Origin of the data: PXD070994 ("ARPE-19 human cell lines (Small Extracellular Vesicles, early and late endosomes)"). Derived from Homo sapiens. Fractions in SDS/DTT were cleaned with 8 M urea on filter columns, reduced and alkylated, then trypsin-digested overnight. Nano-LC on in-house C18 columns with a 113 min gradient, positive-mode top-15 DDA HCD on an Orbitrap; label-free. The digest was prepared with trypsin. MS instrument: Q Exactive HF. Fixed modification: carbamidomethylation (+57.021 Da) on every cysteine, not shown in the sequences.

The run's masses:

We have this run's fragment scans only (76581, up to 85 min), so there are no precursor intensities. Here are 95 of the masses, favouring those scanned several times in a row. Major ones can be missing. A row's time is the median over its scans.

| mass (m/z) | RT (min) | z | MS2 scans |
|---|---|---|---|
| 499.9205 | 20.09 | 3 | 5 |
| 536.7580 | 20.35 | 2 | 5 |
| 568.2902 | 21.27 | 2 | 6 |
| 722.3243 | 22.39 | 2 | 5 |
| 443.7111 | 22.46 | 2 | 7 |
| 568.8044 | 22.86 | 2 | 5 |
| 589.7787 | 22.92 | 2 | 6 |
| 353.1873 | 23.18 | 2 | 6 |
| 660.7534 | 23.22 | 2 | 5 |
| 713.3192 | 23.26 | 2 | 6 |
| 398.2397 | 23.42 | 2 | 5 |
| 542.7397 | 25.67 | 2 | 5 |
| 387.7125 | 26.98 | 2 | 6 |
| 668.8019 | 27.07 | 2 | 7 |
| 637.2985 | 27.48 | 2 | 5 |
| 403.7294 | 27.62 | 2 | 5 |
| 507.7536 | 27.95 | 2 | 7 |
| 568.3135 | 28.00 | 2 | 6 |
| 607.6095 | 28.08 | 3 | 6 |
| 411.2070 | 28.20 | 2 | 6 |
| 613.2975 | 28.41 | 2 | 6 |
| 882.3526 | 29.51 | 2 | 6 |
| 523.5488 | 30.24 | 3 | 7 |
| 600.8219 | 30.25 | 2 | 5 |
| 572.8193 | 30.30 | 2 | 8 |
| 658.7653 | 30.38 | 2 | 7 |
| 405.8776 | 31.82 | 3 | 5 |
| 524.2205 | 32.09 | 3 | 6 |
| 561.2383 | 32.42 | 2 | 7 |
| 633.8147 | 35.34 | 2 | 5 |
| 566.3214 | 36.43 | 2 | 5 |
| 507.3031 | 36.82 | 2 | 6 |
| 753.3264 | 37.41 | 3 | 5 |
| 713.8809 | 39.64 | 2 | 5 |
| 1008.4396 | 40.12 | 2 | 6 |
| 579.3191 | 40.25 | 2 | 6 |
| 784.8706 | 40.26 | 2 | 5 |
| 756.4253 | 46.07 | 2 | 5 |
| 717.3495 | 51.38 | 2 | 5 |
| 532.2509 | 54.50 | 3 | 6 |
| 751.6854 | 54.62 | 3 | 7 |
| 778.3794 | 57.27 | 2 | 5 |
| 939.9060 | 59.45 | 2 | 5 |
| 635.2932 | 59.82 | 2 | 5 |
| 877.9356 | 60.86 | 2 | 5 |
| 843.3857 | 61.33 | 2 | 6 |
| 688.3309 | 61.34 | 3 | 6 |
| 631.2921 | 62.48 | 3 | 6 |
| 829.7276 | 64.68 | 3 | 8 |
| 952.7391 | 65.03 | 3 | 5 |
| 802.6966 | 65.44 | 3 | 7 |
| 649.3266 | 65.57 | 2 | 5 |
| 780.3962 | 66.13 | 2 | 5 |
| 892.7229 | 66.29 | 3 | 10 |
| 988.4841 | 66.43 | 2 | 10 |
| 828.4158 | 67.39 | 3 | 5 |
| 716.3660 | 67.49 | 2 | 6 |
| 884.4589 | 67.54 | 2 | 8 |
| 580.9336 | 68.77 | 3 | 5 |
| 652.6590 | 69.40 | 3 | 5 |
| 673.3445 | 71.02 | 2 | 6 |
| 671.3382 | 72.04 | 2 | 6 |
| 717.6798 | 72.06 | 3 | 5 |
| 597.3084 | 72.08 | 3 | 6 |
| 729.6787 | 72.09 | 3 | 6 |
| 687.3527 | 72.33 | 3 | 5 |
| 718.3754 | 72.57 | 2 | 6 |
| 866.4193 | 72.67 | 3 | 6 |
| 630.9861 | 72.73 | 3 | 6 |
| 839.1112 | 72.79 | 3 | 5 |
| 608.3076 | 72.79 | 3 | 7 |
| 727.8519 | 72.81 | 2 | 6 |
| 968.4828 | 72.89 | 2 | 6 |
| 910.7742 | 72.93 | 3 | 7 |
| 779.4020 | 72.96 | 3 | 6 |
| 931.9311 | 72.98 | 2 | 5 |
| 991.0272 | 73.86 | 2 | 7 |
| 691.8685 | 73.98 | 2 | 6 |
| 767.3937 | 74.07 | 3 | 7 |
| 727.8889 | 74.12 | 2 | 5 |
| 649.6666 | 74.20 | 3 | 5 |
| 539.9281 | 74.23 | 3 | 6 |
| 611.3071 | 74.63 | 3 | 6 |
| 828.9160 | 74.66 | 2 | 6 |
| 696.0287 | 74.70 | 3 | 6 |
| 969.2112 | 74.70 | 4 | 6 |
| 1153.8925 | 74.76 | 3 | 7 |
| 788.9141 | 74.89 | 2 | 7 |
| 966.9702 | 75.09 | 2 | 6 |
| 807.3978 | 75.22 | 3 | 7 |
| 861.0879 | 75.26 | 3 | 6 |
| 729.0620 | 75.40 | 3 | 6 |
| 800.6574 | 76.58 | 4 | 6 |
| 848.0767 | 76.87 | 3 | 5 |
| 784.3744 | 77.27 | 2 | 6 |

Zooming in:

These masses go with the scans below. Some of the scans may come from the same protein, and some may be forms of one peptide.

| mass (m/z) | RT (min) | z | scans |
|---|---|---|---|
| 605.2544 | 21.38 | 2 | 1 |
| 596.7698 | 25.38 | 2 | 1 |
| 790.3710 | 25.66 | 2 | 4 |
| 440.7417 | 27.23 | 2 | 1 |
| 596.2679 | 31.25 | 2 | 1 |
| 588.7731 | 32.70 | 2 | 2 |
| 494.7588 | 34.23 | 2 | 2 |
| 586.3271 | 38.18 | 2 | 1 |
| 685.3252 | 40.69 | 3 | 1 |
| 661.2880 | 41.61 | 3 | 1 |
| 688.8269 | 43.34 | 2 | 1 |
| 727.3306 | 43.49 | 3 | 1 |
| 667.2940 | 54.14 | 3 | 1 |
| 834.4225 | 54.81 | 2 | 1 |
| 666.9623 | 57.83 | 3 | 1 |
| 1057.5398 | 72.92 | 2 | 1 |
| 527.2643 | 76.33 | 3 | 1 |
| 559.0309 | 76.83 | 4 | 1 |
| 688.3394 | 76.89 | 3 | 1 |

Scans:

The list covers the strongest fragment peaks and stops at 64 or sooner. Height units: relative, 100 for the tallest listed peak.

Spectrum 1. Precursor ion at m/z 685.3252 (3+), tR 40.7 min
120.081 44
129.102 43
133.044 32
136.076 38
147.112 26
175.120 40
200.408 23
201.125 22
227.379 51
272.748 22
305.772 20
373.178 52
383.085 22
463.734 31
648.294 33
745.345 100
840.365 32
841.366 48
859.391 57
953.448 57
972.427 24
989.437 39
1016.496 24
Ion assignments: y1 +R (175.120), y5 (648.294), y6 +P (745.345), y7 +N (859.391), b2 +LS (201.125), b4 +N[Deamidated]G (373.178), b8 (840.365), b9 +L (953.448), y7-H2O (841.366), immonium C(cam) (133.044)
Sequence: LSN[Deamidated]GHAVCLIENPTEENR [70%]

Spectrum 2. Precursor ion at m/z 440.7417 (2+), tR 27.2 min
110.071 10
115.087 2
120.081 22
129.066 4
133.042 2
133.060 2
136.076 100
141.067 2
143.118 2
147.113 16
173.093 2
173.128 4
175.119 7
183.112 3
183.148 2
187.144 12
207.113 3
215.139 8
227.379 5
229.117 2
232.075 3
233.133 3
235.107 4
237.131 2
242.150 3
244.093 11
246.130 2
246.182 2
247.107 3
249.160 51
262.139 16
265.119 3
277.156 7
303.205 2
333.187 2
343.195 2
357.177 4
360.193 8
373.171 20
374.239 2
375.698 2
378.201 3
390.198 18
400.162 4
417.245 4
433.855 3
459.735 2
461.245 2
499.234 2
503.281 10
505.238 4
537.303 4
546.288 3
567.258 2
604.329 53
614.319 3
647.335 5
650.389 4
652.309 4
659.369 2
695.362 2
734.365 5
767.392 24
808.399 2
Ion assignments: y1 +K (147.113), y2 +D (262.139), y3 +Q (390.198), y4 +L (503.281), y5 +T (604.329), y6 +Y (767.392), b2 +LY (277.156), b3 +T (378.201), b6 +LQD (734.365), y3-NH3 (373.171), b3-H2O (360.193), a2 (249.160), internal TL-CO (187.144), internal TL (215.139), internal LQ (242.150), internal QD (244.093), internal YT-H2O (247.107), internal YT (265.119), internal TLQ (343.195), internal LQD (357.177), immonium Y (136.076)
Sequence: LYTLQDK [90%]

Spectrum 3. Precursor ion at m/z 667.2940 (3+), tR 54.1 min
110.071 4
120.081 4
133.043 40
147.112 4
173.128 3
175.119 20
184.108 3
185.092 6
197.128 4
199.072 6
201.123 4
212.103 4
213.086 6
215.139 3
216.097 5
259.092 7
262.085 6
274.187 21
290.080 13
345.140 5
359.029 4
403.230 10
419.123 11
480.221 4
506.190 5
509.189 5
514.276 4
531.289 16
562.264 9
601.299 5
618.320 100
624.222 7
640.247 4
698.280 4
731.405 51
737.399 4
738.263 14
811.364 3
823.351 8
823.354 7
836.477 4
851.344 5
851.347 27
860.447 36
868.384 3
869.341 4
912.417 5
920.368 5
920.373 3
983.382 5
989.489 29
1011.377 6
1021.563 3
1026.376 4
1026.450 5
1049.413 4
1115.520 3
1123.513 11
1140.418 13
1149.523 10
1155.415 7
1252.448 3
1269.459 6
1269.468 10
Ion assignments: y1 +R (175.119), y2 +V (274.187), y3 +E (403.230), y4 +Q (531.289), y5 +S (618.320), y6 +I (731.405), y7 +E (860.447), y8 +E (989.489), y9 +C (1149.523), b2 +NP (212.103), b4 +CH (509.189), b5 +N[Deamidated] (624.222), b7 +GG (738.263), b8 +L (851.347), b9 +C (1011.377), b9(2+) (506.190), b10 +E (1140.418), b11 +E (1269.459), y5-NH3 (601.299), a2 (184.108), a8 (823.351), a9 (983.382), internal IS-CO (173.128), internal IS (201.123), internal SQ (216.097), internal EE (259.092), internal CE-CO (262.085), internal CE (290.080), internal SQE (345.140), internal CEE (419.123), immonium H (110.071), immonium C(cam) (133.043)
Sequence: NPCHN[Deamidated]GGLCEEISQEVR [90%] / N[Deamidated]PCHNGGLCEEISQEVR [10%]

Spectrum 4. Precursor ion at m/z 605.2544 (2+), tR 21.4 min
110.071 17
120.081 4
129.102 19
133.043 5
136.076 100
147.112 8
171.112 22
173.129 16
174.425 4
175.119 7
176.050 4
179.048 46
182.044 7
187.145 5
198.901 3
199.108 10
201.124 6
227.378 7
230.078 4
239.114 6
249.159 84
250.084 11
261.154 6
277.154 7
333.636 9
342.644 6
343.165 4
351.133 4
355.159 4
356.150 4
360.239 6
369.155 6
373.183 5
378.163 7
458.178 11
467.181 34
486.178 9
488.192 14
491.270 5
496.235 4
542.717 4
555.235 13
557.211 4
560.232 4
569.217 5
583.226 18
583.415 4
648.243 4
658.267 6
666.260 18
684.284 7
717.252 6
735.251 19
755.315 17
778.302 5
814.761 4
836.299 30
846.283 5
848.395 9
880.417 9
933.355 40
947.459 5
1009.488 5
Ion assignments: y1 +C (179.048), y2 +A (250.084), y3 +T (351.133), y4 +H (488.192), y6 +SC (735.251), y7 +T (836.299), y8 +P (933.355), y8(2+) (467.181), b2 +LY (277.154), y6-H2O (717.252), y8-H2O(2+) (458.178), a2 (249.159), internal PT-CO (171.112), internal PT (199.108), internal HT (239.114), internal TSCH (486.178), internal PTSCH (583.226), immonium H (110.071), immonium C(cam) (133.043), immonium Y (136.076)
Sequence: LYPTSCHTAC [99%]

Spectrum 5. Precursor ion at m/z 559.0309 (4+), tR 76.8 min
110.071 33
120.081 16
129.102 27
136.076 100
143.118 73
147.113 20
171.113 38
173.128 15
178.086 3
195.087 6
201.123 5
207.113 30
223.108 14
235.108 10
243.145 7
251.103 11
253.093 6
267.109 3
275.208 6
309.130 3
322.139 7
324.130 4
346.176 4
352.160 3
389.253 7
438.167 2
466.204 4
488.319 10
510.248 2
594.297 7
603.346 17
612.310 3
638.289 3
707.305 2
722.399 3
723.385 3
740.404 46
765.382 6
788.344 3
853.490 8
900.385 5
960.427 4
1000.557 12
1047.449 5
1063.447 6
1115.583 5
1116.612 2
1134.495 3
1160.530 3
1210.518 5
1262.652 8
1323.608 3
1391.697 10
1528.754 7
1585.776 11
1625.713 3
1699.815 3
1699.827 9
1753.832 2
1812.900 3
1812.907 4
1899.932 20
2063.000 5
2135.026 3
Ion assignments: y1 +K (147.113), y2 +K (275.208), y3 +N (389.253), y4 +V (488.319), y5 +D (603.346), y6 +H (740.404), y7 +I (853.490), y8 +F (1000.557), y9 +D (1115.583), y10 +F (1262.652), y11 +E (1391.697), y12 +H (1528.754), y13 +G (1585.776), y14 +N (1699.815), y15 +L (1812.900), y16 +S (1899.932), y17 +Y (2063.000), b2 +VA (171.113), y1-H2O (129.102), y6-H2O (722.399), y6-NH3 (723.385), a2 (143.118), internal SL-CO (173.128), internal GH (195.087), internal SL (201.123), internal AY-CO (207.113), internal YS-CO (223.108), internal AY (235.108), internal NK (243.145), internal YS (251.103), internal HD (253.093), internal HE (267.109), internal NGH (309.130), internal AYS (322.139), internal GHE (324.130), internal HDV (352.160), internal HDVN (466.204), immonium H (110.071), immonium F (120.081), immonium Y (136.076)
Sequence: VAYSLNGHEFDFIHDVNKK [99%]

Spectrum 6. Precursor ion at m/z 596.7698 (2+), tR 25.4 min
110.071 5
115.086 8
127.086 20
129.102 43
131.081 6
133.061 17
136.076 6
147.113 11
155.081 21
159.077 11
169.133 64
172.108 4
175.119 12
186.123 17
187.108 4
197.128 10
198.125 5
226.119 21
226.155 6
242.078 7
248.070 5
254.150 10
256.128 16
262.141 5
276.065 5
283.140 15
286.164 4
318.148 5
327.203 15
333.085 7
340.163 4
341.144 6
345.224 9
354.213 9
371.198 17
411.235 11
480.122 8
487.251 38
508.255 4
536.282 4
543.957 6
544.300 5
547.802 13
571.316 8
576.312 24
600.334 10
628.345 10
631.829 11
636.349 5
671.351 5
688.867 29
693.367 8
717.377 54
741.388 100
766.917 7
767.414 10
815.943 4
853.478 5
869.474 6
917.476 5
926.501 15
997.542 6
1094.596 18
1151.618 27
Ion assignments: y1 +K (147.113), y2 +D (262.141), y4 +PQ (487.251), y5 +L (600.334), y8 +GM[Oxidation]I (917.476), b2 +DC (276.065), b3 +G (333.085), b4 +M[Oxidation] (480.122), y1-H2O (129.102), y8-CH4SO (853.478), a2 (248.070)
Sequence: DCGM[Oxidation]ILPQDK [90%]

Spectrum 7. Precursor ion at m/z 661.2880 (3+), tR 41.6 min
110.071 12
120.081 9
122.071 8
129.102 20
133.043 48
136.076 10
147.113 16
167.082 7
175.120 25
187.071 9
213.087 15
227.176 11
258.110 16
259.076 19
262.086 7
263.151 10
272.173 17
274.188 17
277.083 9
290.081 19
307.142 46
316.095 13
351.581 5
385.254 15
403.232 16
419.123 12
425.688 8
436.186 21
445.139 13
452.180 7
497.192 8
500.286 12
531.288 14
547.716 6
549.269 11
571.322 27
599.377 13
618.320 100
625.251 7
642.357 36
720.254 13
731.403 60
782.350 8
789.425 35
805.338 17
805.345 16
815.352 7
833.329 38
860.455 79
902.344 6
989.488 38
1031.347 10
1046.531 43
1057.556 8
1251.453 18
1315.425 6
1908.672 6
Ion assignments: y1 +R (175.120), y2 +V (274.188), y3 +E (403.232), y4 +Q (531.288), y5 +S (618.320), y6 +I (731.403), y7 +E (860.455), y8 +E (989.488), b7 (720.254), b8 +L (833.329), b9(2+) +C (497.192), b11 +EE (1251.453), a2 (167.082), a8 (805.345), internal QE (258.110), internal CE-CO (262.086), internal CE (290.081), internal CEE (419.123), immonium H (110.071), immonium C(cam) (133.043)
Sequence: N[Ammonia-loss]PCHNGGLCEEISQEVR [35%] / NPCHN[Ammonia-loss]GGLCEEISQEVR [35%]

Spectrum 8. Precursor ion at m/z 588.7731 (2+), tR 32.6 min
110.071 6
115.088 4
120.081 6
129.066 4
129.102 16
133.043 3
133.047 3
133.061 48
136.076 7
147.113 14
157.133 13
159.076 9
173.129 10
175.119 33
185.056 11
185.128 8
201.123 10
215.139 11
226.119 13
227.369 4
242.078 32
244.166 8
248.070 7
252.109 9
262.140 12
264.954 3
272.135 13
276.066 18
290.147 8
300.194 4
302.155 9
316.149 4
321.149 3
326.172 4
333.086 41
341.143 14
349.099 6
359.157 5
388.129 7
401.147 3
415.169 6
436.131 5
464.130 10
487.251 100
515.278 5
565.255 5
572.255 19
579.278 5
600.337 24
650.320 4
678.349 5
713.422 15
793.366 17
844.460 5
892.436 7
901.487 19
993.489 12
Relative to scan 6, this peptide measures about 15.99 Da lighter. Recurring here: that scan's b2, b3, y1, y2, y4 and y5. Moved by the same mass: that scan's b4 to 464.130, y8 to 901.487.
Ion assignments: y1 +K (147.113), y2 +D (262.140), y4 +PQ (487.251), y5 +L (600.337), y6 +I (713.422), y7 +M (844.460), y8 +G (901.487), b2 +DC (276.066), b3 +G (333.086), b4 +M (464.130), y1-H2O (129.102), a2 (248.070), a4 (436.131), internal GMI (302.155), internal CGM (349.099), immonium C(cam) (133.043)
Sequence: DCGMILPQDK [99%]

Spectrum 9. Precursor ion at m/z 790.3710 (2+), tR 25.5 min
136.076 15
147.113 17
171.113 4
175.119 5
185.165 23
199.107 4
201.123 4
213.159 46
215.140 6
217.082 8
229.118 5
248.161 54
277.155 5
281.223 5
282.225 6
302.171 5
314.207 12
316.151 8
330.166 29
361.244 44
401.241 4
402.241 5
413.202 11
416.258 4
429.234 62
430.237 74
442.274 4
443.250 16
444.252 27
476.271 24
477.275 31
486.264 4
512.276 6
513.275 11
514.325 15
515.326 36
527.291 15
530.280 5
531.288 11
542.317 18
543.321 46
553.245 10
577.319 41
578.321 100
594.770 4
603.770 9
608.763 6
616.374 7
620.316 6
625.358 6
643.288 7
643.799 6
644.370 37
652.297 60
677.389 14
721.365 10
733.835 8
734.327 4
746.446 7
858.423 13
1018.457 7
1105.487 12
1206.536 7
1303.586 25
Against scan 4, the neutral mass is about 370.23 Da heavier. Recurring here: scan 4's b2. Shifted by that mass: scan 4's y2 to 620.316 (y5 here), y3 to 721.365 (y6 here), y4 to 858.423 (y7 here), y6 to 1105.487 (y9 here), y7 to 1206.536 (y10 here).
Ion assignments: y1 +R (175.119), y5 (620.316), y6 +T (721.365), y7 +H (858.423), y8 +C (1018.457), y9 +S (1105.487), y9(2+) (553.245), y10 +T (1206.536), y10(2+) (603.770), y11 +P (1303.586), y11(2+) (652.297), y12(2+) +Y (733.835), b2 +LY (277.155), y10-H2O(2+) (594.770), y11-H2O(2+) (643.288), immonium Y (136.076)
Sequence: LYPTSCHTACTLR [99%]

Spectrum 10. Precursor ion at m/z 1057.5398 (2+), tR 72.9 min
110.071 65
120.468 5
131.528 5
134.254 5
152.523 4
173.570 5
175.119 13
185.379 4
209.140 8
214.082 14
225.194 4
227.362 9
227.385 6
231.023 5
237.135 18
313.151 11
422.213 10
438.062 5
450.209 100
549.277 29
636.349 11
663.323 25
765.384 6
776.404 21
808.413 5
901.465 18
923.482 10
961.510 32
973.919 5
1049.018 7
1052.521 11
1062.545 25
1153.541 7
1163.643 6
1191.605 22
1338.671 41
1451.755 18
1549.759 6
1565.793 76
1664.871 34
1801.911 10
Ion assignments: y1 +R (175.119), y5 (636.349), y6 +E (765.384), y8 +PV (961.510), y9 +T (1062.545), y10 +E (1191.605), y11 +F (1338.671), y12 +L (1451.755), y13 +N (1565.793), y14 +V (1664.871), y15 +H (1801.911), y15(2+) (901.465), b2 +[Formyl]-NA (214.082), b3 +V (313.151), b4 +H (450.209), b5 +V (549.277), b6 +N (663.323), b7 +L (776.404), b8 +F (923.482), b9 +E (1052.521), b10 +T (1153.541), b14 (1549.759), a4 (422.213), p-NH3(2+) (1049.018), internal VH-CO (209.140), internal VH (237.135), immonium H (110.071)
Sequence: [Formyl]-NAVHVNLFETPVEAQYVR [85%]

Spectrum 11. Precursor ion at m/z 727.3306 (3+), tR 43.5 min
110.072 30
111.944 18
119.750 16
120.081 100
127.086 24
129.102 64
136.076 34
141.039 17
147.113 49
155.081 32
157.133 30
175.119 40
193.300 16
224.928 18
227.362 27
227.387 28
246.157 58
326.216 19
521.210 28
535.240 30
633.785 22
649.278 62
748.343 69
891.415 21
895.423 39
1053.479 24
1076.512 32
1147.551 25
Ion assignments: no assignments
Sequence: not identified

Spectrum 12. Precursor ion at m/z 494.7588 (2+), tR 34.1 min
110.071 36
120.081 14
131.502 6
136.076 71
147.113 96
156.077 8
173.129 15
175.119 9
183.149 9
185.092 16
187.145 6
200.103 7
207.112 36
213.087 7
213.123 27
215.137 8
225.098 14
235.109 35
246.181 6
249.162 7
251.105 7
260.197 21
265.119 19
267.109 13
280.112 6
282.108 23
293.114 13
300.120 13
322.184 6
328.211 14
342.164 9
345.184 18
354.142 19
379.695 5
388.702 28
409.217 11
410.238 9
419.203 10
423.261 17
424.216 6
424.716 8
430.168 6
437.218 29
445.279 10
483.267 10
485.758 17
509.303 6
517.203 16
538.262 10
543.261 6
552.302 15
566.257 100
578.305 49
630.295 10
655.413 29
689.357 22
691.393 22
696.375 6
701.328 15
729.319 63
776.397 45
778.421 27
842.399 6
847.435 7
Ion assignments: y1 +K (147.113), y2 +L (260.197), y3 +Y (423.261), y4 +E (552.302), y5 +H (689.357), y5(2+) (345.184), y6 +S (776.397), y6(2+) (388.702), y7 +A (847.435), y7(2+) (424.216), b2 +[Formyl]-LA (213.123), b4 +SH (437.218), b5 +E (566.257), b6 +Y (729.319), b7 +L (842.399), y6-H2O(2+) (379.695), b4-H2O (419.203), a4 (409.217), a5 (538.262), a6 (701.328), p-H2O(2+) (485.758), internal SH (225.098), internal EY-CO (265.119), internal HE (267.109), internal EY (293.114), internal SHE (354.142), internal SHEY (517.203), immonium H (110.071), immonium Y (136.076)
Sequence: [Formyl]-LASHEYLK [85%]

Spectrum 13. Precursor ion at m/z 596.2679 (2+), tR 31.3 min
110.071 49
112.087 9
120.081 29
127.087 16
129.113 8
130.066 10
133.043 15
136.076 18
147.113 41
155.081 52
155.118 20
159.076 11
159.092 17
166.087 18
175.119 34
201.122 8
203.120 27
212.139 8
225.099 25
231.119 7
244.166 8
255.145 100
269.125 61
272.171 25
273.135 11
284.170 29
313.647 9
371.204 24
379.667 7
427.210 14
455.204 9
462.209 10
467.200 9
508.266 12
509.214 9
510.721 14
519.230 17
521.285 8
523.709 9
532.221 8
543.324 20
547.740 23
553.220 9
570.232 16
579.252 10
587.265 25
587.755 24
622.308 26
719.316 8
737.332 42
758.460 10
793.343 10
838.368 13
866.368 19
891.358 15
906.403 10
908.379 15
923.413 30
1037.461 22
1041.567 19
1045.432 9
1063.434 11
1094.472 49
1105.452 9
Ion assignments: y1 +K (147.113), y2 +H (284.170), y3 +S (371.204), y4 +H (508.266), y5 +N (622.308), y6 +D (737.332), y7 +W (923.413), y7(2+) (462.209), y8 +N (1037.461), y8(2+) (519.230), y9 +G (1094.472), y9(2+) (547.740), b2 +PG (155.081), b3 +N (269.125), b4 +W (455.204), b5 +D (570.232), b8 +NHS (908.379), b9 +H (1045.432), y6-H2O (719.316), y7-NH3 (906.403), y8-NH3(2+) (510.721), a2 (127.087), a4 (427.210), p-H2O(2+) (587.265), p-NH3(2+) (587.755), internal HS (225.099), internal WDNH (553.220), immonium H (110.071), immonium W (159.092)
Sequence: PGNWDNHSHK [99%]

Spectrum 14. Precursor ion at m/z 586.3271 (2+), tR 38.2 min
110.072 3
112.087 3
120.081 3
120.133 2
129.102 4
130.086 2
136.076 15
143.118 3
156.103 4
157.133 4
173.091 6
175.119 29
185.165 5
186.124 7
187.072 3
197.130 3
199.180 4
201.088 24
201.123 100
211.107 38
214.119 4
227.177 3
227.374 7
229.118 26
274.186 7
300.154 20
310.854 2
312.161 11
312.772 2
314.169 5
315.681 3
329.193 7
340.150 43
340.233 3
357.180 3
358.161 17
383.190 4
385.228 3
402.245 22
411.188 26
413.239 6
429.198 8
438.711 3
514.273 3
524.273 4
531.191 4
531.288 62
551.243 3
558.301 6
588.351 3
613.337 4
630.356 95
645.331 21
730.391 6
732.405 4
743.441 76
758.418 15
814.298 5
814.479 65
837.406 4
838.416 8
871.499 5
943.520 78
Ion assignments: y1 +R (175.119), y2 +V (274.186), y5 +NKN (630.356), y6 +L (743.441), y7 +A (814.479), y8 +E (943.520), b2 +DI (229.118), b3 +E (358.161), b4 +A (429.198), y5-NH3 (613.337), b2-H2O (211.107), b3-H2O (340.150), b4-H2O (411.188), b5-H2O (524.273), a2 (201.123), internal EA-CO (173.091), internal NV-CO (186.124), internal EA (201.088), internal NV (214.119), internal IEA (314.169), immonium R-NH3 (112.087)
Sequence: DIEALNKNVR [98%]
Probably mixed in: ADLLLSTQPGR, 2+, precursor 585.83. Ions: b2 (187.072), b3 (300.154), y3 (329.193), b4 (413.239), y5 (558.301), y6 (645.331), y7 (758.418), y8 (871.499)

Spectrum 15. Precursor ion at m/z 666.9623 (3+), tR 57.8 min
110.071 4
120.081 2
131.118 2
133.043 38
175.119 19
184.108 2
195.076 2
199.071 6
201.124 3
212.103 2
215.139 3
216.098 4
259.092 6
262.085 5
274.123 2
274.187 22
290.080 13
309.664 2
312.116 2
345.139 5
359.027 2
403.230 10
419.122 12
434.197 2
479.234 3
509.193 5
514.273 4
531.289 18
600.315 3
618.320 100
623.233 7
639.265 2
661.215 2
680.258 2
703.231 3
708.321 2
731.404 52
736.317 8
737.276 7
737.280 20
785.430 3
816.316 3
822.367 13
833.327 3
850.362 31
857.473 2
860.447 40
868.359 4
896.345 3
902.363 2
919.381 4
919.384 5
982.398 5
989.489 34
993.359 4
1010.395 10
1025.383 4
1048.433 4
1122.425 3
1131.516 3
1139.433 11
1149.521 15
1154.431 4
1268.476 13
Relative to scan 3, the neutral mass is about 1.00 Da lighter. The peaks in common include that scan's y2, y3, y4, y5, y6, y7, y8 and y9. Moved by the same mass: that scan's b5 to 623.233, b7 to 737.280, b8 to 850.362, b9 to 1010.395, b10 to 1139.433.
Ion assignments: y1 +R (175.119), y2 +V (274.187), y3 +E (403.230), y4 +Q (531.289), y5 +S (618.320), y5(2+) (309.664), y6 +I (731.404), y7 +E (860.447), y8 +E (989.489), y9 +C (1149.521), b2 +NP (212.103), b4 +CH (509.193), b5 +N (623.233), b6 +G (680.258), b7 +G (737.280), b8 +L (850.362), b9 +C (1010.395), b10 +E (1139.433), b11 +E (1268.476), y5-H2O (600.315), y9-H2O (1131.516), b2-NH3 (195.076), b9-NH3 (993.359), a2 (184.108), a8 (822.367), a9 (982.398), internal IS (201.124), internal SQ (216.098), internal EE (259.092), internal CE-CO (262.085), internal LC (274.123), internal CE (290.080), internal SQE (345.139), internal CEE (419.122), immonium H (110.071), immonium C(cam) (133.043)
Sequence: NPCHNGGLCEEISQEVR [99%]

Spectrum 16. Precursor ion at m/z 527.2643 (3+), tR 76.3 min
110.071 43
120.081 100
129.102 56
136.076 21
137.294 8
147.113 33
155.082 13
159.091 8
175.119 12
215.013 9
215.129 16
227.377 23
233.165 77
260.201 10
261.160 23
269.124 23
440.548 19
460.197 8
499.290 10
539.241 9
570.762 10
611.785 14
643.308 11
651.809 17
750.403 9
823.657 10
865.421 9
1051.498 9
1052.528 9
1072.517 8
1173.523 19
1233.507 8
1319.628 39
Ion assignments: y1 +K (147.113), y4 +SHK (499.290), y6 +NH (750.403), y7 +D (865.421), y8 +W (1051.498), y10(2+) +GN (611.785), y11 +P (1319.628), y11(3+) (440.548), b2 +IF (261.160), y1-H2O (129.102), y11-NH3(2+) (651.809), a2 (233.165), internal PG (155.082), internal PGN (269.124), immonium H (110.071), immonium F (120.081), immonium W (159.091)
Sequence: IFPGNWDNHSHKK [99%]

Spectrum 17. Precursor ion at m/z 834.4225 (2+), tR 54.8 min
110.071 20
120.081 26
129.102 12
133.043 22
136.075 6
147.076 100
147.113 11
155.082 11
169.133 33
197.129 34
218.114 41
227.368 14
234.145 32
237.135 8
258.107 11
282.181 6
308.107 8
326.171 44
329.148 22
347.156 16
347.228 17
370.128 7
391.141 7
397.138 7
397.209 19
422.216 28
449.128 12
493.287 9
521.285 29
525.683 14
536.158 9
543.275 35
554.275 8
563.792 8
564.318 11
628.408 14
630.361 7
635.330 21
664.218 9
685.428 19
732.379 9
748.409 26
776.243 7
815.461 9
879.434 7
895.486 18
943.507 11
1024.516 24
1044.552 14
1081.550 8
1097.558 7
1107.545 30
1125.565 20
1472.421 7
Ion assignments: y1 +Q (147.076), y2 +A (218.114), y3 +E (347.156), y5 +PV (543.275), b4 (422.216), b5 +V (521.285), b6 +N (635.330), b7 +L (748.409), b8 +F (895.486), b9 +E (1024.516), b10 +T (1125.565), y3-H2O (329.148), b10-H2O (1107.545), b10-H2O(2+) (554.275), a5 (493.287), internal PV-CO (169.133), internal PV (197.129), internal VH (237.135), internal PVE (326.171), internal PVEA (397.209), immonium H (110.071), immonium F (120.081)
Sequence: NAVHVNLFETPVEAQ [99%]

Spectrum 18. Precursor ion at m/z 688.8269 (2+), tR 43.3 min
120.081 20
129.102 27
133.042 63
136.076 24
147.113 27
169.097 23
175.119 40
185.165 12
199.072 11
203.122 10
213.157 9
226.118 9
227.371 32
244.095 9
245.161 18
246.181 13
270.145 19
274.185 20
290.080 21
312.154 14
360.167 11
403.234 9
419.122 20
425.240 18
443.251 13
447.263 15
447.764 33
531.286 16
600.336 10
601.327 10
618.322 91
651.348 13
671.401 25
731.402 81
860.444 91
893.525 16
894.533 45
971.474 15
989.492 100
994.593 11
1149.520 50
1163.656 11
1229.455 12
Against scan 15, this peptide measures about 622.23 Da lighter. Shared peaks include that scan's y2, y3, y4, y5, y6, y7, y8 and y9.
Ion assignments: y1 +R (175.119), y2 +V (274.185), y3 +E (403.234), y4 +Q (531.286), y5 +S (618.322), y6 +I (731.402), y7 +E (860.444), y8 +E (989.492), y9 +C (1149.520), y8-H2O (971.474), internal CE (290.080), internal CEE (419.122), immonium C(cam) (133.042)
Sequence: GGLCEEISQEVR [99%]

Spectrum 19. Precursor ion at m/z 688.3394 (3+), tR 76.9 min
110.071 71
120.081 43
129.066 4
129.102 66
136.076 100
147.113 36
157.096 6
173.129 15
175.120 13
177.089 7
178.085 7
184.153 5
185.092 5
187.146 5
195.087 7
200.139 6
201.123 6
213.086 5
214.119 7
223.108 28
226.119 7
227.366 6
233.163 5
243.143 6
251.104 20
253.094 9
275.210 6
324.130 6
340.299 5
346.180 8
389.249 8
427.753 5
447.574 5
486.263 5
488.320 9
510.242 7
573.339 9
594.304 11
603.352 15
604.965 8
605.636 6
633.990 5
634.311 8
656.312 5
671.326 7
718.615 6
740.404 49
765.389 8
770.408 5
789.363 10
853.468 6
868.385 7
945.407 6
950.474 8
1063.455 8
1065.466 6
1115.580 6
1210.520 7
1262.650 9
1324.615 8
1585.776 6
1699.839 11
Compared with scan 5, this peptide measures about 170.10 Da lighter. The peaks in common include scan 5's y3, y4, y5, y6, y9, y10, y13 and y14.
Ion assignments: y1 +K (147.113), y2 +K (275.210), y3 +N (389.249), y4 +V (488.320), y5 +D (603.352), y6 +H (740.404), y9 +DFI (1115.580), y10 +F (1262.650), y13 +GHE (1585.776), y14 +N (1699.839), y16(2+) +SL (950.474), b2 +YS (251.104), b9 (1063.455), b10 +F (1210.520), y1-H2O (129.102), b3-H2O (346.180), a2 (223.108), internal SL-CO (173.129), internal GH (195.087), internal SL (201.123), internal VN (214.119), internal HD (253.094), internal GHE (324.130), immonium H (110.071), immonium F (120.081), immonium Y (136.076)
Sequence: YSLNGHEFDFIHDVNKK [99%]

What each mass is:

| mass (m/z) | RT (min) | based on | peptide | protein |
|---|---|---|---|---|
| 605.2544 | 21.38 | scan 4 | LYPTSCHTAC | MFGE8 |
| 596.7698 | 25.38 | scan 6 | DCGM[Oxidation]ILPQDK | ATP13A3 |
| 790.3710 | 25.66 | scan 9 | LYPTSCHTACTLR | MFGE8 |
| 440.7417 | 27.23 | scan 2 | LYTLQDK | FASN |
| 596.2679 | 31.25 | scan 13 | PGNWDNHSHK | MFGE8 |
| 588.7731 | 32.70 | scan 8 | DCGMILPQDK | ATP13A3 |
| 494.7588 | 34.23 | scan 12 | [Formyl]-LASHEYLK | MFGE8 |
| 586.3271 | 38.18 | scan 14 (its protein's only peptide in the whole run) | DIEALNKNVR | AKR1D1 (rests on one peptide) |
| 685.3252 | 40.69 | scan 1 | LSN[Deamidated]GHAVCLIENPTEENR (uncertain) | ATP13A3, if the peptide is right |
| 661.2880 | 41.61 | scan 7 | N[Ammonia-loss]PCHNGGLCEEISQEVR (only a guess) | MFGE8, if the peptide is right |
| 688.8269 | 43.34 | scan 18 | GGLCEEISQEVR | MFGE8 |
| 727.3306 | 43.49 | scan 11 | unknown | - |
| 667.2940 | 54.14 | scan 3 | NPCHN[Deamidated]GGLCEEISQEVR (site uncertain) | MFGE8 |
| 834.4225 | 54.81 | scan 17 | NAVHVNLFETPVEAQ | MFGE8 |
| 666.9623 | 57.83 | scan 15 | NPCHNGGLCEEISQEVR | MFGE8 |
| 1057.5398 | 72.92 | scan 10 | [Formyl]-NAVHVNLFETPVEAQYVR | MFGE8 |
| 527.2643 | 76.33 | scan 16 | IFPGNWDNHSHKK | MFGE8 |
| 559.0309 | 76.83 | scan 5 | VAYSLNGHEFDFIHDVNKK | MFGE8 |
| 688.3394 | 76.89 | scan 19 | YSLNGHEFDFIHDVNKK | MFGE8 |

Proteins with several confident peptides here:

- Scans 3, 4, 5, 9, 10, 12, 13, 15, 16, 17, 18 and 19: 11 peptides of Lactadherin (MFGE8, Q08431). These scans cover residues 30-46, 149-156, 160-178, 189-219 and 343-355 of its 387 residues. Scan 7 may belong here too.